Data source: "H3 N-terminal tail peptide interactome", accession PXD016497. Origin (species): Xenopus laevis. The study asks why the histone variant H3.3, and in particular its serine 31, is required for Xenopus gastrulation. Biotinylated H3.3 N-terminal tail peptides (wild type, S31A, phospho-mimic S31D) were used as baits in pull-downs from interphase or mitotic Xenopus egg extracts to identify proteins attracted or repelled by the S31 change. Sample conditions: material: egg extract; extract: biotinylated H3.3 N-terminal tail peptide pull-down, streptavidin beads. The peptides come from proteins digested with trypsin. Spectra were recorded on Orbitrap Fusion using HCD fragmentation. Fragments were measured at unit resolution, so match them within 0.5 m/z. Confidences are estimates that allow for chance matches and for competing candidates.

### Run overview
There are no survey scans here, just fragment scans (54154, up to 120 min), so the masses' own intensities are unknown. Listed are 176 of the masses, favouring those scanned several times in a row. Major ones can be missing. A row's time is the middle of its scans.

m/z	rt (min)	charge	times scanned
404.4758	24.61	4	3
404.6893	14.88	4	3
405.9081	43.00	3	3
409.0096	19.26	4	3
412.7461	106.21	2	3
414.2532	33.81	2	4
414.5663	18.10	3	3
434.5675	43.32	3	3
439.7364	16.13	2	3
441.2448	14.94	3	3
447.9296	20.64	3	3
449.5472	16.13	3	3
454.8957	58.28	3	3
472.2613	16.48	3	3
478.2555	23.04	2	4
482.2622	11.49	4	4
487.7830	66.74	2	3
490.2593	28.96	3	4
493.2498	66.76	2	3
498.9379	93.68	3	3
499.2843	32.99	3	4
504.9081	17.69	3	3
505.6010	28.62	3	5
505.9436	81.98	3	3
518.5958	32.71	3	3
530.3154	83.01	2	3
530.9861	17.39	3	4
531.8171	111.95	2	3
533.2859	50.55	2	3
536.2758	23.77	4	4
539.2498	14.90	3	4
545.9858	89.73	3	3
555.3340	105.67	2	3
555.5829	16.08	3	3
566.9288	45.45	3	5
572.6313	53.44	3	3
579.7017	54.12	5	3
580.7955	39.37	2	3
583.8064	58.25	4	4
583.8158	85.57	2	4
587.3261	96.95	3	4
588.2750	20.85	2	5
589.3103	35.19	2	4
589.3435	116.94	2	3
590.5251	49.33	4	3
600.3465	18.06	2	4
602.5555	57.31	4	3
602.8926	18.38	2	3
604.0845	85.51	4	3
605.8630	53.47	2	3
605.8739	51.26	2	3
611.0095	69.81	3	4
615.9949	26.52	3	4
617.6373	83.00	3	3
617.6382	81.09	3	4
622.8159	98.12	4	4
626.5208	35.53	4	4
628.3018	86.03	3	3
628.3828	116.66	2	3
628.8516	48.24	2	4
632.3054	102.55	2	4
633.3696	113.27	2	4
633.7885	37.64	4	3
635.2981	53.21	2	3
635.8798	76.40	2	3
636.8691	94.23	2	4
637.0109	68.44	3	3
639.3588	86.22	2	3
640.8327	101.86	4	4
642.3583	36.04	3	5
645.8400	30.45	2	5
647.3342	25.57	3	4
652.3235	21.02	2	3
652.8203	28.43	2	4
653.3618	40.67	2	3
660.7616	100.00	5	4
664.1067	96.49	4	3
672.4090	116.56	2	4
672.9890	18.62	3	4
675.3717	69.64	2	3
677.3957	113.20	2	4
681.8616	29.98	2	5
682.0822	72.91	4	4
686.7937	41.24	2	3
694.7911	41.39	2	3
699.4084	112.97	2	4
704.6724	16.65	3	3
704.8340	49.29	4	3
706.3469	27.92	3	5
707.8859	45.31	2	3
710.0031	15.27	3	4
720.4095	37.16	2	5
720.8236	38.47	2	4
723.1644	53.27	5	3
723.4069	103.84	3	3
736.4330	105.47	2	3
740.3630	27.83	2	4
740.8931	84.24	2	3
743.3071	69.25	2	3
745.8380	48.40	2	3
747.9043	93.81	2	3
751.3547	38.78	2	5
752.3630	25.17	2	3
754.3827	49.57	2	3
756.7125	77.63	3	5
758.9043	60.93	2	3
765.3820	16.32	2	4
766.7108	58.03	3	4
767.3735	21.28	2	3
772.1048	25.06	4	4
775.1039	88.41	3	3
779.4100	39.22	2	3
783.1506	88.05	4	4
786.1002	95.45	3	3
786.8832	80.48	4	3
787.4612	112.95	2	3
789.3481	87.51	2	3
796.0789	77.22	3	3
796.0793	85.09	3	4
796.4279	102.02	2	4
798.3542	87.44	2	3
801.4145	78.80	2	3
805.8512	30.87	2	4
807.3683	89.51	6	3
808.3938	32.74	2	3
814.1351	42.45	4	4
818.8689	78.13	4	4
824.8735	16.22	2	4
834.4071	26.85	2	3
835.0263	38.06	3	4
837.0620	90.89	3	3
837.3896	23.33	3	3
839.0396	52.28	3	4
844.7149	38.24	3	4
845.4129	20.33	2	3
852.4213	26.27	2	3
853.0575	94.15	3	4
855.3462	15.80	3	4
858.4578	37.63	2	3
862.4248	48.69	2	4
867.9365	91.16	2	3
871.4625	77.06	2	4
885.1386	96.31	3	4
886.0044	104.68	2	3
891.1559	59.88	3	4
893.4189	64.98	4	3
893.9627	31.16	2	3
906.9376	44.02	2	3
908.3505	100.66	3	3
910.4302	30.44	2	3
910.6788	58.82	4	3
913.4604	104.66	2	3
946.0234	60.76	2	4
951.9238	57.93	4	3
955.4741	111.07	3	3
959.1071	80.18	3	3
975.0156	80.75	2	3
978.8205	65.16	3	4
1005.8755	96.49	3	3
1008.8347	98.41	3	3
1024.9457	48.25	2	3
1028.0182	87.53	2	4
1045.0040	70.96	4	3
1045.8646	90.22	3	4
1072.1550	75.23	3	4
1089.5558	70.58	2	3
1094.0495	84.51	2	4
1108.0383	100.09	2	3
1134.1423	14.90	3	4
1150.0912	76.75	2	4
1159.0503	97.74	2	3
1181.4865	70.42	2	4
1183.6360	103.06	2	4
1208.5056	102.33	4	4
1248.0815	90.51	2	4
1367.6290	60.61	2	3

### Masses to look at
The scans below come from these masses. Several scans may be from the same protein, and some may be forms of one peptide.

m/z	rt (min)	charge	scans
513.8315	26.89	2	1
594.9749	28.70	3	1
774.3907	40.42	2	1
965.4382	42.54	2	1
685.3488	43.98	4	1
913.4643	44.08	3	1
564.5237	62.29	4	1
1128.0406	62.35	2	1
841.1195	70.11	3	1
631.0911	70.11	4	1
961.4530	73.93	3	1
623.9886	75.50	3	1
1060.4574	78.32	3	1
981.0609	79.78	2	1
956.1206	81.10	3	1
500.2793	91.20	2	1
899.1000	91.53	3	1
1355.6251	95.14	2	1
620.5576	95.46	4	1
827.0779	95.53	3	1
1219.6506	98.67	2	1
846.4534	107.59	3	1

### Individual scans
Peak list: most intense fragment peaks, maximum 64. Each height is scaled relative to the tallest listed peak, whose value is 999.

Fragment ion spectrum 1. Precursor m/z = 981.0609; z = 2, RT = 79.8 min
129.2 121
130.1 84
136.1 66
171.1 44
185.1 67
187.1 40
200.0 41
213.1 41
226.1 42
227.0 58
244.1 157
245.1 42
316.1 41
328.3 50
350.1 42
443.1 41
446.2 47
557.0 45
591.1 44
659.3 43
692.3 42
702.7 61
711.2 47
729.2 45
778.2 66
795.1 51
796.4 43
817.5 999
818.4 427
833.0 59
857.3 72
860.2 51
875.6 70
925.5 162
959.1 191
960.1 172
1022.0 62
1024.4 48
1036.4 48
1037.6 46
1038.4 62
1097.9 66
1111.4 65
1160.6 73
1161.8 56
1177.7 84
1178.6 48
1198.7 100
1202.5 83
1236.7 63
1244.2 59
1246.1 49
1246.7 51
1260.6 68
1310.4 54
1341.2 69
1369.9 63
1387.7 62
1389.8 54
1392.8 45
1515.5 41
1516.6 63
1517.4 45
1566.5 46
Annotation:
817.5  y16++
925.5  y9+
1177.7  y11-NH3+
185.1  a2+
1369.9  b14-NH3+
1387.7  y13-NH3+
1178.6  y11-NH3+ isotope
1036.4  b10+
446.2  y4+
729.2  y7+
213.1  b2+
Putative IDs: {"VLDAGTPIRIPVGPETLGR": "90%"}
From: ATP synthase subunit beta (XELAEV_18013400mg, A0A974DRZ4)

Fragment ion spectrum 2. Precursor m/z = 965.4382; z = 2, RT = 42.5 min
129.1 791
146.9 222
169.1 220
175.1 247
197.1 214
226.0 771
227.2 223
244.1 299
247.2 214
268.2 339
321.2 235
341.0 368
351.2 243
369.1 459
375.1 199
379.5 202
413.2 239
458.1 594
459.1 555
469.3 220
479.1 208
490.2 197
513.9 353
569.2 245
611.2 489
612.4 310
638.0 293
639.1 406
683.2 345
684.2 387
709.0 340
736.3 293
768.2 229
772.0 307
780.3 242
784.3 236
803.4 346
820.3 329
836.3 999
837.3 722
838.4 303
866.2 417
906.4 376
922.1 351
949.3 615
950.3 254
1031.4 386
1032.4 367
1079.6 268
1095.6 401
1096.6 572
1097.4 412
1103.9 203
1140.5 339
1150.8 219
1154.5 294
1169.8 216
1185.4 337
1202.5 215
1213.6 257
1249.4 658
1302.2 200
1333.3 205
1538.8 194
Annotation: none made
Putative IDs: unassigned

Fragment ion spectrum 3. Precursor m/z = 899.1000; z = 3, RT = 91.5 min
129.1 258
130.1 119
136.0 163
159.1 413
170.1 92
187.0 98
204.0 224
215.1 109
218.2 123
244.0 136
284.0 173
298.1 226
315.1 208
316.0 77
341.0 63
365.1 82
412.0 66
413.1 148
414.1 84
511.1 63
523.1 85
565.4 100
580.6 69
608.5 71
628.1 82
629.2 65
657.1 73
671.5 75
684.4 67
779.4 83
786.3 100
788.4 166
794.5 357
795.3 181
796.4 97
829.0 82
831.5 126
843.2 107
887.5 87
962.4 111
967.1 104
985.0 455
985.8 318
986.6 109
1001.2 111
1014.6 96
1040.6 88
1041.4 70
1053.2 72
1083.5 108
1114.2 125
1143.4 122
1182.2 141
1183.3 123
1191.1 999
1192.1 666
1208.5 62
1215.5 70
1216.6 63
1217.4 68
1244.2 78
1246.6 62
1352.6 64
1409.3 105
Annotation:
1191.1  y22++
985.0  y18++
159.1  imm(W)
794.5  y22+++
129.1  y1-H2O+
298.1  b2-NH3+
315.1  b2+
1182.2  y22-H2O++
1114.2  y20++
218.2  y2+
1083.5  b20-H2O++
1040.6  y19-H2O++
779.4  y13++
365.1  y3+
829.0  y14++
608.5  y10++
1215.5  y10+
412.0  b3+
1216.6  y10+ isotope
Putative IDs: {"WQPGEEPAGSVVQDSRLDTMFFAK": "90%"}
From: a variant or close relative of Ubiquitin carboxyl-terminal hydrolase (uchl5.L, Q0D260)

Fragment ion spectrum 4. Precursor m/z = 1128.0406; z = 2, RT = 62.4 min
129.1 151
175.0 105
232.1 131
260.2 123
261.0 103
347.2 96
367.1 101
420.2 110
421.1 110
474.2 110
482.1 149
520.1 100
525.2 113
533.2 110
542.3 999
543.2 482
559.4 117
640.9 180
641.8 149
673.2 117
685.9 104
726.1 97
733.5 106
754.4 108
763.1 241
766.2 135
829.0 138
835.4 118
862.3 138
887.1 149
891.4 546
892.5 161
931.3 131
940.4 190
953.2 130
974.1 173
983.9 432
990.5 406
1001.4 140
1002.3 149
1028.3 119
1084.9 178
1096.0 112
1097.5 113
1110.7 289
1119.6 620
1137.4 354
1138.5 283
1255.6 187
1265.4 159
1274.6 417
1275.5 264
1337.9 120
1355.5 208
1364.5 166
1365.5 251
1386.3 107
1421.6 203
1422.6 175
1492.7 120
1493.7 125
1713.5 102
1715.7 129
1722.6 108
Annotation:
542.3  y5+
891.4  y8+
543.2  y5+ isotope
983.9  y17++
1274.6  y11+
990.5  y9+
1137.4  y10+
1138.5  y10+ isotope
1275.5  y11+ isotope
763.1  b7+
1421.6  y12+
1422.6  y12+ isotope
1364.5  b12+
892.5  y8+ isotope
1265.4  b11+
232.1  y2+
953.2  a9+
1493.7  y13+ isotope
1492.7  y13+
533.2  b5+
1722.6  y15+
175.0  y1+
1713.5  b15+
Putative IDs: {"STTKDDDAFHFVSYVPVNGR": "75%", "SSTKEDDAFHFVSYVPVNGR": "20%"}
From: Ubiquitin carboxyl-terminal hydrolase (uchl5.L, Q0D260), if the peptide is right

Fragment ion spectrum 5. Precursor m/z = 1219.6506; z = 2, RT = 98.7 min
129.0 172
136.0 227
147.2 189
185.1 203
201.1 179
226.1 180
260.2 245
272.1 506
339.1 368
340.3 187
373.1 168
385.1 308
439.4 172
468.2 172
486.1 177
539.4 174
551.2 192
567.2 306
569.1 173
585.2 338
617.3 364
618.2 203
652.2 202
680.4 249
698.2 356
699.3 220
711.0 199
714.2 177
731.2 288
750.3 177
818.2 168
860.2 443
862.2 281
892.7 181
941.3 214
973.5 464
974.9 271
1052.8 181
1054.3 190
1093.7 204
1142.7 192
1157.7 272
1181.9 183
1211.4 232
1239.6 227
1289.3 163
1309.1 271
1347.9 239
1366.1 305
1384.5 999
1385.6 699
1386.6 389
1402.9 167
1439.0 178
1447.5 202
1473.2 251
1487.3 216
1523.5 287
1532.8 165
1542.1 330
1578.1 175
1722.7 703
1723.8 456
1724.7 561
Annotation:
1384.5  y12+
1722.7  y15+
1385.6  y12+ isotope
272.1  b3+
973.5  y8+
1723.8  y15+ isotope
860.2  y7+
617.3  y5+
698.2  b7-H2O+
385.1  b4+
731.2  y6+
862.2  y15++
260.2  y2+
941.3  b9+
1054.3  b10+
147.2  y1+
201.1  b2+
486.1  b5+
714.2  y6-NH3+
569.1  b6-H2O+
129.0  y1-H2O+
468.2  b5-H2O+
373.1  y3-H2O+
Putative IDs: {"SLAITTEPQLPNTVIENPEMLK": "99%"}
From: Protein HIRA (hira, Q8QFR2)

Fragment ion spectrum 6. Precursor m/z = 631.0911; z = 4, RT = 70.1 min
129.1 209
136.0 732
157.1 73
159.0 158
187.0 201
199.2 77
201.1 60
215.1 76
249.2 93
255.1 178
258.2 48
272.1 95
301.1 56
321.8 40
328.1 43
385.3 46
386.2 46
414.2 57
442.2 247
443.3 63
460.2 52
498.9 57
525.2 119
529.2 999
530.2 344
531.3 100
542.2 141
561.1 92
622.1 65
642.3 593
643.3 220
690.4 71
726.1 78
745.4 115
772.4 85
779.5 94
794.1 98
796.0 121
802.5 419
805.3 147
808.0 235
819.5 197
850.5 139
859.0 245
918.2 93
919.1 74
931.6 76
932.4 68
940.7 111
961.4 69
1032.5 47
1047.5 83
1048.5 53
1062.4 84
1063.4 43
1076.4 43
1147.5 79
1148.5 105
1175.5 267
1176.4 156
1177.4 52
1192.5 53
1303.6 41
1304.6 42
Annotation:
529.2  y5+
136.0  imm(Y)
642.3  y6+
802.5  b15++
530.2  y5+ isotope
1175.5  b11+
442.2  y4+
859.0  b16++
643.3  y6+ isotope
187.0  b2+
255.1  y2-NH3+
159.0  a2+
1176.4  b11+ isotope
805.3  y7+
745.4  b7+ or b14++
940.7  b17++
272.1  y2+
561.1  b5+
772.4  y14-NH3++ or y14-H2O++
1062.4  b10+
931.6  b17-H2O++
157.1  y1-H2O+
961.4  b9+
443.3  y4+ isotope
1032.5  y9+
385.3  y3+
1063.4  b10+ isotope
1304.6  b12+ isotope
1303.6  b12+
321.8  y6++
Putative IDs: {"VSFARPSSETIKDANLYISGLPR": "99%"}
From: ELAV-like protein 1-B (elavl1-b, Q5U259)

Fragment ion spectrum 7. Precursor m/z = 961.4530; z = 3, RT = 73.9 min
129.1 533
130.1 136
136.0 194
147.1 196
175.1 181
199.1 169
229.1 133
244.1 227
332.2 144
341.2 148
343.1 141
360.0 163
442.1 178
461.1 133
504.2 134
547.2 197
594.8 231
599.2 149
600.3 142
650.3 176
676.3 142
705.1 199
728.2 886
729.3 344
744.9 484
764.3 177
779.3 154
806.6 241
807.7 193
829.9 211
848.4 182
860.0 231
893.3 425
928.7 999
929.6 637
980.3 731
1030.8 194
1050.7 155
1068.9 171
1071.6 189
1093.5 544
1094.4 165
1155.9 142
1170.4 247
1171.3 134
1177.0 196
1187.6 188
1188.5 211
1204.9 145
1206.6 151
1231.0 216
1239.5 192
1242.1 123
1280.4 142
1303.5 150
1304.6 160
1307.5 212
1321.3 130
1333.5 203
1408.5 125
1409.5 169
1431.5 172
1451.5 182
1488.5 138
Annotation:
728.2  b6+
980.3  y9+
1093.5  y10+
129.1  a1+ or y1-H2O+
744.9  b13++
893.3  y8+
729.3  b6+ isotope
1170.4  b10-H2O+
594.8  b10++
1307.5  y12+ or y24++
1188.5  b10+ or y11-H2O+
829.9  b15-H2O++
1333.5  b24++
547.2  y5+
147.1  y1+
1451.5  y14+
1431.5  b12+
1094.4  y10+ isotope
779.3  b14-H2O++
1206.6  y11+
1303.5  b11+
599.2  b5+
341.2  b3+
1488.5  b13+
1171.3  b10-H2O+ isotope
Putative IDs: {"RIAEEEPM[Oxidation]DTDQGSTLLSSMQSEIAK": "99%"}
From: Ubiquitin carboxyl-terminal hydrolase (uchl5.L, Q0D260)

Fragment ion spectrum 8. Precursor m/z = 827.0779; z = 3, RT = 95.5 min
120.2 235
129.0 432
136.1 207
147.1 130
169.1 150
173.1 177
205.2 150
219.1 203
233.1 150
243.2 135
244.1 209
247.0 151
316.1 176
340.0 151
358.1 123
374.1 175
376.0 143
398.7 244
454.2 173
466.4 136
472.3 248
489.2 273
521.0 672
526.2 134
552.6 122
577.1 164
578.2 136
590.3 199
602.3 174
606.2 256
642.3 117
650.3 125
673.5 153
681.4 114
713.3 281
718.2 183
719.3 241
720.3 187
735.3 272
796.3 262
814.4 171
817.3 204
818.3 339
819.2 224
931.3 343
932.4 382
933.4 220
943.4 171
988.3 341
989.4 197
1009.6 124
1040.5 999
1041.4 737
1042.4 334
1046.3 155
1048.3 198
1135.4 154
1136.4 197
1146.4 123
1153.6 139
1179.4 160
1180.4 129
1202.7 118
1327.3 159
Annotation:
1040.5  y9+
1041.4  y9+ isotope
521.0  y9++
489.2  y4+
796.3  y7+
398.7  y7++
120.2  imm(F)
244.1  y2-H2O+
590.3  b5+ or b10++
1048.3  b9+
316.1  b3-H2O+
602.3  y5+
943.4  y8+
1179.4  b10+
673.5  y17+++
233.1  b2+
205.2  a2+
376.0  y3+
1153.6  y10+
1180.4  b10+ isotope
1009.6  y17++
358.1  y3-H2O+
Putative IDs: {"TMTQKDVEDMFLPFGHIINSR": "99%"}
From: ELAV-like protein 1-B (elavl1-b, Q5U259) (or a close relative)

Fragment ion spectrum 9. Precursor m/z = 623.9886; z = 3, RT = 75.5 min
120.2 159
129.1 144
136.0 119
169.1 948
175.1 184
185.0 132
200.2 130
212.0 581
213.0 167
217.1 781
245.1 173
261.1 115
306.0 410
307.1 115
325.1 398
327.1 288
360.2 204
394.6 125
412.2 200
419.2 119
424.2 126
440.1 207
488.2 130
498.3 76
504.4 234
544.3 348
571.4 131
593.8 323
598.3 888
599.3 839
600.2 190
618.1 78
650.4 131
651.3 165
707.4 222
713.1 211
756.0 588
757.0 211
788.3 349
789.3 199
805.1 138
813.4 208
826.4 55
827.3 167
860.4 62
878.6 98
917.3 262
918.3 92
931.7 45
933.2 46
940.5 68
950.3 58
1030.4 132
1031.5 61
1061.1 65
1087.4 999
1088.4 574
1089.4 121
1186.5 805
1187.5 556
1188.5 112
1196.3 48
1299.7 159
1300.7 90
Annotation:
1087.4  y9+
1186.5  y10+
217.1  a2+
756.0  y13++
1088.4  y9+ isotope
1187.5  y10+ isotope
788.3  y6+
544.3  y9++
593.8  y10++
917.3  y7+
504.4  y13+++
707.4  y12++
813.4  y14++
360.2  b3+
789.3  y6+ isotope
175.1  y1+
245.1  b2+
651.3  y5+
1299.7  y11+
1030.4  y8+
650.4  y11++
488.2  y4+
394.6  y6++
136.0  imm(Y)
918.3  y7+ isotope
1300.7  y11+ isotope
618.1  parent-H2O+++
1031.5  y8+ isotope
Putative IDs: {"IMDPNIVGLEHYEIAR": "99%"}
From: ATP synthase subunit beta (XELAEV_18013400mg, A0A974DRZ4)

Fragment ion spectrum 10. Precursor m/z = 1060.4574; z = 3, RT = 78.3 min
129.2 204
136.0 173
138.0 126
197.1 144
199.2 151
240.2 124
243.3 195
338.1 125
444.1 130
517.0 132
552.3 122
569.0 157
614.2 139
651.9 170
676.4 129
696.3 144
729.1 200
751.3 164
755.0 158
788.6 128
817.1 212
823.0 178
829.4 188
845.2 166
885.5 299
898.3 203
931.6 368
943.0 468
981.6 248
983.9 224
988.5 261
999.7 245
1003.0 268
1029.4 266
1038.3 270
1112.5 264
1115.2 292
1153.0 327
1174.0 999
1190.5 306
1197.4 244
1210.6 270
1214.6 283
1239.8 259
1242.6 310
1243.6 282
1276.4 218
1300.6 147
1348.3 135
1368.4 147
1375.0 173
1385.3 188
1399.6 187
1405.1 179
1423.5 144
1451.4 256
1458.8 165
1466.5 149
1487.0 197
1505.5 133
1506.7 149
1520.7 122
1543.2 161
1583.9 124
Annotation: none made
Putative IDs: no confident match

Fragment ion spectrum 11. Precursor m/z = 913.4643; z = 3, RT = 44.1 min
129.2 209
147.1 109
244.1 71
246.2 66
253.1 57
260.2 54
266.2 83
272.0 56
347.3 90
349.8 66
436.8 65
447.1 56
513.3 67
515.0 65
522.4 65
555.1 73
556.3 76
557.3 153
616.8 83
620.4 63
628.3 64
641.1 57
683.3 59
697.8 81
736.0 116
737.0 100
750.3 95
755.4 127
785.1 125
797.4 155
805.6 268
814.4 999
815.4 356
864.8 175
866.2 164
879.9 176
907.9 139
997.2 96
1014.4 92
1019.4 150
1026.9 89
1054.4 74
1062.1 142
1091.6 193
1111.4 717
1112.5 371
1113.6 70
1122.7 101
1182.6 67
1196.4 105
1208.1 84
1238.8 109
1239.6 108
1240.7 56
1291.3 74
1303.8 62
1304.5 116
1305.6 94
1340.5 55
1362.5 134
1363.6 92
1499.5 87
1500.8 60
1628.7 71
Annotation:
814.4  b15++
1111.4  y11+
1112.5  y11+ isotope
129.2  a1+ or y1-H2O+
1091.6  b21++
864.8  b25+++
557.3  y5+
1019.4  y20++
1362.5  b13+
755.4  y7-H2O+ or b7-H2O+
147.1  y1+
1196.4  b23++
750.3  b14++
1014.4  y10+
1363.6  b13+ isotope
347.3  y3+
1026.9  b20++
1499.5  b14+
555.1  b5-H2O+
244.1  b2+
246.2  y2+
620.4  y12++
Putative IDs: {"RSEAEEAIASFNGHKPPGSSEPITVK": "98%"}
From: ELAV-like protein 1-B (elavl1-b, Q5U259) (or a close relative)

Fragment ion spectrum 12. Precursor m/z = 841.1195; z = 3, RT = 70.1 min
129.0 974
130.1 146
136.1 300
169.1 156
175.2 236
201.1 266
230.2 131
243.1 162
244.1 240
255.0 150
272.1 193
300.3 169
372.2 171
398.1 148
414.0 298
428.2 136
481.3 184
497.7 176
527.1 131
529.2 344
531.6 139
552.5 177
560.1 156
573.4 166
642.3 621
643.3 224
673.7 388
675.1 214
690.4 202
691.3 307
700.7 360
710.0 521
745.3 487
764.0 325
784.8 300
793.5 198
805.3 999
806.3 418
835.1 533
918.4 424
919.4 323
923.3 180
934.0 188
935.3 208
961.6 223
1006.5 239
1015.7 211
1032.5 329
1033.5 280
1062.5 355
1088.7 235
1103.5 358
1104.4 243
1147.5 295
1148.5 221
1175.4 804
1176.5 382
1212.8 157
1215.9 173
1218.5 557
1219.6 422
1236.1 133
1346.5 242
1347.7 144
Same neutral mass as scan 6, at another charge and at about the same time. The peaks in common include that scan's b10+, b11+, y2+, y5+, y6+, y7+ and y9+.
Annotation:
805.3  y7+
1175.4  b11+
642.3  y6+
1218.5  y11+
835.1  parent-H2O+++
710.0  b13++
745.3  b7+ or b14++
918.4  y8+
1219.6  y11+ isotope
806.3  y7+ isotope
673.7  y12++
1176.5  b11+ isotope
1103.5  y10+
1062.5  b10+
529.2  y5+
1032.5  y9+
136.1  imm(Y)
1104.4  y10+ isotope
1346.5  y12+
175.2  y1+
643.3  y6+ isotope
793.5  b15-H2O++
272.1  y2+
923.3  y17-H2O++
552.5  y10++
255.0  y2-NH3+
1347.7  y12+ isotope
531.6  b10++
Putative IDs: {"VSFARPSSETIKDANLYISGLPR": "99%"}
From: ELAV-like protein 1-B (elavl1-b, Q5U259)

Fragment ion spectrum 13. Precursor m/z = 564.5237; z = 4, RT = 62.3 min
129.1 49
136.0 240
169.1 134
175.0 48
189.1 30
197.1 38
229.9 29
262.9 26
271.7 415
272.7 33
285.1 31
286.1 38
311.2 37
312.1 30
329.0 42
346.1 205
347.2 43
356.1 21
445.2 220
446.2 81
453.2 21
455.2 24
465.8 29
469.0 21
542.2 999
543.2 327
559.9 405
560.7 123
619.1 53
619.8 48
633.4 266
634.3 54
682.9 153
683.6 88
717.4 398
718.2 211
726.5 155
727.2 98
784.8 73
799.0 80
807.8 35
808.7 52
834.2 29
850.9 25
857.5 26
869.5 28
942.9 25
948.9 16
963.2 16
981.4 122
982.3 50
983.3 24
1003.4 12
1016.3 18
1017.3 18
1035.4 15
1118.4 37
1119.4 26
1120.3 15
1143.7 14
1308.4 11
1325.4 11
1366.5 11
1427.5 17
Annotation:
542.2  y5+
271.7  y5++
559.9  b10++
717.4  b13-H2O++ or y19-H2O+++
543.2  y5+ isotope
633.4  b11++
136.0  imm(Y)
445.2  y4+
346.1  y3+
726.5  b13++
682.9  b12++
981.4  b9+
446.2  y4+ isotope
799.0  b14-H2O++
982.3  b9+ isotope
175.0  y1+
329.0  y3-NH3+
1118.4  b10+
807.8  b14++
189.1  b2+
834.2  b8+
1119.4  b10+ isotope
857.5  b15++
Putative IDs: {"STTKDDDAFHFVSYVPVNGR": "95%", "SSTKEDDAFHFVSYVPVNGR": "5%"}
From: Ubiquitin carboxyl-terminal hydrolase (uchl5.L, Q0D260)

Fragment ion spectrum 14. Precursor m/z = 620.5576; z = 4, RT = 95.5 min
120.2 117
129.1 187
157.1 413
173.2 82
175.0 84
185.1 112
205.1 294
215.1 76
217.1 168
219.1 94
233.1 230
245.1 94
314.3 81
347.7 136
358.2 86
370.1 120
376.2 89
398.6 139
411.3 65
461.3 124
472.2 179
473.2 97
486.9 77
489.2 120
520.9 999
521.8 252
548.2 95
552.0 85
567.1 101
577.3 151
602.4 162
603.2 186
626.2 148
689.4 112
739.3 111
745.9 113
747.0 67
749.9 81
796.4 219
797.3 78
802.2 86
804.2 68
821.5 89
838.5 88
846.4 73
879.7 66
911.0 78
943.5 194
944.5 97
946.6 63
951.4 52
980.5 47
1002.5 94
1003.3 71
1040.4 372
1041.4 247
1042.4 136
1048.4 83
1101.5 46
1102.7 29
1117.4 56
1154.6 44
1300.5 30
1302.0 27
The same neutral mass as scan 8, in a different charge state and at about the same time. The peaks in common include scan 8's b9+, y3+, y4+, y5+, y7+, y8+, y9+ and y9++.
Annotation:
520.9  y9++
157.1  y1-H2O+
1040.4  y9+
205.1  a2+
1041.4  y9+ isotope
233.1  b2+
796.4  y7+
943.5  y8+
602.4  y5+
577.3  y10++
489.2  y4+
370.1  y6++
120.2  imm(F)
739.3  y6+
944.5  y8+ isotope
245.1  y2-NH3+ or y4++
376.2  y3+
838.5  y14++
358.2  y3-H2O+
175.0  y1+
1048.4  b9+
749.9  y19+++
797.3  y7+ isotope
215.1  b2-H2O+
Putative IDs: {"TMTQKDVEDMFLPFGHIINSR": "99%"}
From: ELAV-like protein 1-B (elavl1-b, Q5U259) (or a close relative)

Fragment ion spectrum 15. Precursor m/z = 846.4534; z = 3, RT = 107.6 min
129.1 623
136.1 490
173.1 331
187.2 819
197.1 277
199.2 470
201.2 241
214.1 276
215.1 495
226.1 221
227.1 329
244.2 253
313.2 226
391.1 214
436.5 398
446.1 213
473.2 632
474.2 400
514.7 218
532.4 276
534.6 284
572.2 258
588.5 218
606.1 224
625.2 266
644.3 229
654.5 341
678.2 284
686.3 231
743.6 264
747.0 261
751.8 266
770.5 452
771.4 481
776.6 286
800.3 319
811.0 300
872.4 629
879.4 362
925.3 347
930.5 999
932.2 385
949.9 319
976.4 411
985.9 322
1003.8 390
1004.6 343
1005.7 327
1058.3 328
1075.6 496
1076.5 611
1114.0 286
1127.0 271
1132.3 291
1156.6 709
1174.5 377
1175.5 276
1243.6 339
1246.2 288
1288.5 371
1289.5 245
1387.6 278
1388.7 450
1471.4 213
Annotation:
930.5  y17++
187.2  a2+
129.1  y1-H2O+
1075.6  y10+ or b21++
215.1  b2+
976.4  y9+
1003.8  y18++
1174.5  y11+
1288.5  y12+
1132.3  b22++
678.2  b7+
1387.6  y13+
197.1  b2-H2O+
1175.5  y11+ isotope
1127.0  y21++
625.2  b12++
743.6  y14++
1289.5  y12+ isotope
588.5  y16+++ or y5+
Putative IDs: {"LTAGSTFPEFVVNVVSEDGSIIKK": "90%"}
From: Structural maintenance of chromosomes flexible hinge domain-containing protein 1 (smchd1.L, A0A1L8FYP6)

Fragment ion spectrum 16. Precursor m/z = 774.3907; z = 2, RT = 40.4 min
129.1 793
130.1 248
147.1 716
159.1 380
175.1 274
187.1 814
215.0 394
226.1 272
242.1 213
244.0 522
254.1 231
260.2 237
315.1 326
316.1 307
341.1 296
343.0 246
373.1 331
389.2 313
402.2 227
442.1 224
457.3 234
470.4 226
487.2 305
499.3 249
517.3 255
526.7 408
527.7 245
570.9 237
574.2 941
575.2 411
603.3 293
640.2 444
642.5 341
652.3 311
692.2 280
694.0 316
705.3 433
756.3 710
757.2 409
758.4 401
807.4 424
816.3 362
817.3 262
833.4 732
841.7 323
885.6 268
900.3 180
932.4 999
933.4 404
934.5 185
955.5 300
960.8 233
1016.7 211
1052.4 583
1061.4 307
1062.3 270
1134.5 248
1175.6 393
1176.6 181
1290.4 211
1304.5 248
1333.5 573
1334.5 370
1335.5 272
Annotation:
932.4  y8+
574.2  y5+
187.1  a2+
129.1  y1-H2O+
833.4  y7+
147.1  y1+
1333.5  y12+
244.0  a3+
705.3  y6+
575.2  y5+ isotope
933.4  y8+ isotope
215.0  b2+
1175.6  y10+
1334.5  y12+ isotope
373.1  b4+
389.2  y3+
1061.4  y9+
487.2  b5+
517.3  y4+
499.3  y4-H2O+
260.2  y2+
254.1  b3-H2O+
242.1  y2-H2O+
1176.6  y10+ isotope
Putative IDs: {"LTGTNEVQMGQELK": "99%"}
From: Structural maintenance of chromosomes flexible hinge domain-containing protein 1 (smchd1.L, A0A1L8FYP6)

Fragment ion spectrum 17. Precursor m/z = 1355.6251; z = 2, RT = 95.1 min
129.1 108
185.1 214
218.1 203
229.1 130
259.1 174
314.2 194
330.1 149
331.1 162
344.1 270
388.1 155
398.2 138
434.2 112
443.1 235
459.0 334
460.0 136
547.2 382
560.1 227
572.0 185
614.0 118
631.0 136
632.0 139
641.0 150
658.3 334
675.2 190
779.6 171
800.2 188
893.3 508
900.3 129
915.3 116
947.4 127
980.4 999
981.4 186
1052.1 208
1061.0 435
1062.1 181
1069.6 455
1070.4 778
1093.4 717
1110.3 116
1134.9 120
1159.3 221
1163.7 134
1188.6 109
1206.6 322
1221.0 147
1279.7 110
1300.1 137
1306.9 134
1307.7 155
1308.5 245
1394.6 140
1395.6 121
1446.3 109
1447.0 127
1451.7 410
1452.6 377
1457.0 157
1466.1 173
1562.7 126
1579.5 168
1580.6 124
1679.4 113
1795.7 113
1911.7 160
Compared with scan 7, the neutral mass is about 172.10 Da lighter. Recurring here: that scan's y5+, y8+, y9+, y10+, y11+ and y14+.
Annotation:
980.4  y9+
1070.4  y20++
1093.4  y10+
893.3  y8+
1061.0  y20-H2O++
1451.7  y14+
547.2  y5+
1452.6  y14+ isotope
658.3  y6-NH3+
1206.6  y11+
443.1  b4+
185.1  b2+
218.1  y2+
314.2  b3+
675.2  y6+
800.2  b7+
981.4  y9+ isotope
572.0  b5+
1579.5  y15+
331.1  y3+
1307.7  y12+
1394.6  y13+
1562.7  y15-NH3+
1580.6  y15+ isotope
1395.6  y13+ isotope
915.3  b8+
1795.7  y17+
1188.6  y11-H2O+
129.1  y1-H2O+
Putative IDs: {"IAEEEPMDTDQGSTLLSSMQSEIAK": "99%"}
From: Ubiquitin carboxyl-terminal hydrolase (uchl5.L, Q0D260)

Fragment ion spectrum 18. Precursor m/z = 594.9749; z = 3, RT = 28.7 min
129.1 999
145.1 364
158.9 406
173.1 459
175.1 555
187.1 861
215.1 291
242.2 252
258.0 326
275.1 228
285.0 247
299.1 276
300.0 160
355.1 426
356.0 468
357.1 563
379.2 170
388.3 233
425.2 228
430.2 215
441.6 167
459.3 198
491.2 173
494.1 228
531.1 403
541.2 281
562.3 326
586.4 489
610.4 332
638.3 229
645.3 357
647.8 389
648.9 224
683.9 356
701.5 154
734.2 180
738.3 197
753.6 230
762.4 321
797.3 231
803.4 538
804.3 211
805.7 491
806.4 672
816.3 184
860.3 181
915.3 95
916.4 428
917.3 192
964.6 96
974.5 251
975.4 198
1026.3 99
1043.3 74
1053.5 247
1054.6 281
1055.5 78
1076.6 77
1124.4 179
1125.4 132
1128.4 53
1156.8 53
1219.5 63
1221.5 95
Annotation:
806.4  y16++
175.1  y1+
803.4  y7+
173.1  b2+
916.4  y8+
647.8  y12++
145.1  a2+
762.4  y15++
299.1  b4-H2O+
242.2  b3-H2O+
1053.5  y9+
425.2  b10-H2O++
804.3  y7+ isotope
738.3  b16-H2O++
917.3  y8+ isotope
734.2  y14++
1124.4  y10+
491.2  b11++
1125.4  y10+ isotope
1076.6  b12-H2O+
1219.5  y11-H2O+
Putative IDs: {"ATSGTAGLAHLNQTAVDR": "99%"}
From: a variant or close relative of Protein HIRA (hira, Q8QFR2)

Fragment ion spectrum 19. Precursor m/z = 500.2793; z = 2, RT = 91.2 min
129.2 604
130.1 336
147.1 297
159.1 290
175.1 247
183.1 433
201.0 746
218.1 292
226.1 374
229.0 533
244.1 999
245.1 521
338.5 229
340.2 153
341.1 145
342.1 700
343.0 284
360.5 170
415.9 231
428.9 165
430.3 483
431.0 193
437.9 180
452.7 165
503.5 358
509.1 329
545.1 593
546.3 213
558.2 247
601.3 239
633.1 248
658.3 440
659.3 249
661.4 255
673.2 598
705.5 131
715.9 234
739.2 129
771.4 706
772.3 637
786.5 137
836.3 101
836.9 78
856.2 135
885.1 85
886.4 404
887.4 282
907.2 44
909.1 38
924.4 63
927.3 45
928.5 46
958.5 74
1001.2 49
Annotation:
244.1  y2+
201.0  a2+
771.4  y6+
342.1  b3+
545.1  y4+
229.0  b2+
430.3  y3+
658.3  y5+
886.4  y7+
226.1  y2-H2O+
147.1  y1+
159.1  imm(W)
887.4  y7+ isotope
659.3  y5+ isotope
546.3  y4+ isotope
Putative IDs: {"LDLLDWPK": "99%"}
From: Structural maintenance of chromosomes flexible hinge domain-containing protein 1 (smchd1.L, A0A1L8FYP6)

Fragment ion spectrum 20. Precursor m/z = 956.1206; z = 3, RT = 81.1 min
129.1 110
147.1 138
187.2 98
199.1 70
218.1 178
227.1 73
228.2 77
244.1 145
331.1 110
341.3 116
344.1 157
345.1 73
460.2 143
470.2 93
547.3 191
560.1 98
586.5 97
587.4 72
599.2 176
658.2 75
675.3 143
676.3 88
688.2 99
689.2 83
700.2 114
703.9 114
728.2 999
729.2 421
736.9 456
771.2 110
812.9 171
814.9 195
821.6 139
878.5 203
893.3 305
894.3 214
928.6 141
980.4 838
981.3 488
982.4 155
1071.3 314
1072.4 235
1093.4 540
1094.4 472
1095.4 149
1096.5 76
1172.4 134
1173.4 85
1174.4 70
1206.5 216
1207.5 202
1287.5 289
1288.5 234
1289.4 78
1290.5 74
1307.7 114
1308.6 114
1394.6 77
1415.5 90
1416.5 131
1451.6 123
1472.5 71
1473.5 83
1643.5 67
Against scan 7, the neutral mass is about 16.00 Da lighter. The peaks in common include scan 7's b5+, b6+, y1+, y8+, y9+, y10+, y11+ and y14+. Shifted by that mass, divided by the ion's charge: scan 7's b11+ to 1287.5, b12+ to 1415.5, b13+ to 1472.5, b13++ to 736.9.
Annotation:
728.2  b6+
980.4  y9+
1093.4  y10+
981.3  y9+ isotope
1094.4  y10+ isotope
736.9  b13++
729.2  b6+ isotope
1071.3  b9+
893.3  y8+
1287.5  b11+
1072.4  b9+ isotope
1288.5  b11+ isotope
1206.5  y11+
894.3  y8+ isotope
878.5  b16-H2O++
1207.5  y11+ isotope
547.3  y5+ or y10++
218.1  y2+
599.2  b5+
460.2  y4+
675.3  y6+
147.1  y1+
1172.4  b10+
1451.6  y14+
341.3  b3+
1307.7  y12+
1308.6  y12+ isotope
771.2  b14-H2O++
331.1  y3+
470.2  b4+
1415.5  b12+
1173.4  b10+ isotope
1394.6  y13+
658.2  y6-NH3+
1472.5  b13+
Putative IDs: {"RIAEEEPMDTDQGSTLLSSMQSEIAK": "99%"}
From: Ubiquitin carboxyl-terminal hydrolase (uchl5.L, Q0D260)

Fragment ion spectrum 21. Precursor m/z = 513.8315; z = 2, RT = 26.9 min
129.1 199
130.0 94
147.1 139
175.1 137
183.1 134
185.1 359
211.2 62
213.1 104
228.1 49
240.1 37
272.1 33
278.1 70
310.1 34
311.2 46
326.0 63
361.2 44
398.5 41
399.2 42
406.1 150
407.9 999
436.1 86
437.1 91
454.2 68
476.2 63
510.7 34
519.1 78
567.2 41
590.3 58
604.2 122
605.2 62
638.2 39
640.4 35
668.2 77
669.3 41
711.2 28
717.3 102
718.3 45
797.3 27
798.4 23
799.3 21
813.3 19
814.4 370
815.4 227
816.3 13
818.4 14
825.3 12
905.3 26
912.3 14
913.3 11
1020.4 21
Annotation:
407.9  y7++
814.4  y7+
185.1  a2+
815.4  y7+ isotope
129.1  y1-H2O+
147.1  y1+
604.2  y5+
213.1  b2+
717.3  y6+
476.2  y4+
605.2  y5+ isotope
718.3  y6+ isotope
361.2  y3+
310.1  b3+
797.3  y7-NH3+
Putative IDs: {"LVPLKDTIK": "99%"}
From: ATP synthase subunit beta (XELAEV_18013400mg, A0A974DRZ4)

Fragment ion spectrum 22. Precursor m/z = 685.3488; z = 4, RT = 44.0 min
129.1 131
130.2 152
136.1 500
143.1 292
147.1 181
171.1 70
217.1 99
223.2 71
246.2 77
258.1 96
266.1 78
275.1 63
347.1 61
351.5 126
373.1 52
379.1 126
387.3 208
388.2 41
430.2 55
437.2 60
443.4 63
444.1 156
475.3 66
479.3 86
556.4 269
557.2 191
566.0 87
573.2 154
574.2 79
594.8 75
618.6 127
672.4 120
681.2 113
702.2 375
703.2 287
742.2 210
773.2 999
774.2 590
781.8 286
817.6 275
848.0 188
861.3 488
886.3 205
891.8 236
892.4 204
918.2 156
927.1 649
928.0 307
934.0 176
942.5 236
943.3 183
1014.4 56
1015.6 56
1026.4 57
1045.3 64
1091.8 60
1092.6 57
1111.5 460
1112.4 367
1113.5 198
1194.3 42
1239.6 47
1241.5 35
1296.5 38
The same neutral mass as scan 11, in a different charge state and at about the same time. Shared peaks include that scan's y1+, y2+, y3+, y10+ and y11+.
Annotation:
773.2  b7+
927.1  y18++
774.2  b7+ isotope
861.3  y25+++
1111.5  y11+
702.2  b6+
1112.4  y11+ isotope
556.4  y11++
891.8  y17++
387.3  b7++ or y7++
886.3  b8+
848.0  y16++
147.1  y1+
444.1  b4+
573.2  b5+
618.6  y18+++
351.5  b6++
479.3  b9++
246.2  y2+
594.8  y17+++
347.1  y3+
1026.4  b10-H2O+
1014.4  y10+
373.1  b3+
1239.6  y12+
1296.5  b25++
Putative IDs: {"RSEAEEAIASFNGHKPPGSSEPITVK": "99%"}
From: ELAV-like protein 1-B (elavl1-b, Q5U259) (or a close relative)

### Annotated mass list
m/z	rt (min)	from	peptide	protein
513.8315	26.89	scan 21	LVPLKDTIK	ATP synthase subunit beta (A0A974DRZ4)
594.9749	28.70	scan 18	ATSGTAGLAHLNQTAVDR	a variant or close relative of hira
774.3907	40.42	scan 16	LTGTNEVQMGQELK	smchd1.L
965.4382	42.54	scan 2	unlabelled	-
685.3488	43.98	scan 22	RSEAEEAIASFNGHKPPGSSEPITVK	elavl1-b (or a close relative)
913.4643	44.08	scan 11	RSEAEEAIASFNGHKPPGSSEPITVK	elavl1-b (or a close relative)
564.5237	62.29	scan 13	STTKDDDAFHFVSYVPVNGR	uchl5.L
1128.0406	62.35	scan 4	STTKDDDAFHFVSYVPVNGR (uncertain)	uchl5.L, if the peptide is right
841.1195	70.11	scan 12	VSFARPSSETIKDANLYISGLPR	elavl1-b
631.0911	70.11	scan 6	VSFARPSSETIKDANLYISGLPR	elavl1-b
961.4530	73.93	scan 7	RIAEEEPM[Oxidation]DTDQGSTLLSSMQSEIAK	uchl5.L
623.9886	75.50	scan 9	IMDPNIVGLEHYEIAR	ATP synthase subunit beta (A0A974DRZ4)
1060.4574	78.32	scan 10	unlabelled	-
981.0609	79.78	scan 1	VLDAGTPIRIPVGPETLGR	ATP synthase subunit beta (A0A974DRZ4)
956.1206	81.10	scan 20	RIAEEEPMDTDQGSTLLSSMQSEIAK	uchl5.L
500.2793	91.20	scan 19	LDLLDWPK	smchd1.L
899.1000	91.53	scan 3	WQPGEEPAGSVVQDSRLDTMFFAK	a variant or close relative of uchl5.L
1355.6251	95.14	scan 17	IAEEEPMDTDQGSTLLSSMQSEIAK	uchl5.L
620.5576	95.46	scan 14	TMTQKDVEDMFLPFGHIINSR	elavl1-b (or a close relative)
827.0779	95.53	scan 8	TMTQKDVEDMFLPFGHIINSR	elavl1-b (or a close relative)
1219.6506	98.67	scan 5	SLAITTEPQLPNTVIENPEMLK	hira
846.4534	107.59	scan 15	LTAGSTFPEFVVNVVSEDGSIIKK	smchd1.L

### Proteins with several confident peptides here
- Scans 1, 9 and 21: 3 peptides of ATP synthase subunit beta (XELAEV_18013400mg, A0A974DRZ4). These scans cover residues 122-140, 404-419 and 478-486 of its 525 residues.
- Scans 3, 7, 13, 17 and 20: 4 peptides of Ubiquitin carboxyl-terminal hydrolase (uchl5.L, Q0D260) or of its close relatives. Scan 4 may belong here too.
- Scans 5 and 18: 2 peptides of Protein HIRA (hira, Q8QFR2) or of its close relatives.
- Scans 6, 8, 11, 12, 14 and 22: 3 peptides of ELAV-like protein 1-B (elavl1-b, Q5U259). These scans cover residues 93-136 and 157-182 of its 326 residues. 2 of the peptides could also come from a close relative.
- Scans 15, 16 and 19: 3 peptides of Structural maintenance of chromosomes flexible hinge domain-containing protein 1 (smchd1.L, A0A1L8FYP6). These scans cover residues 1148-1161, 1250-1257 and 1371-1394 of its 1987 residues.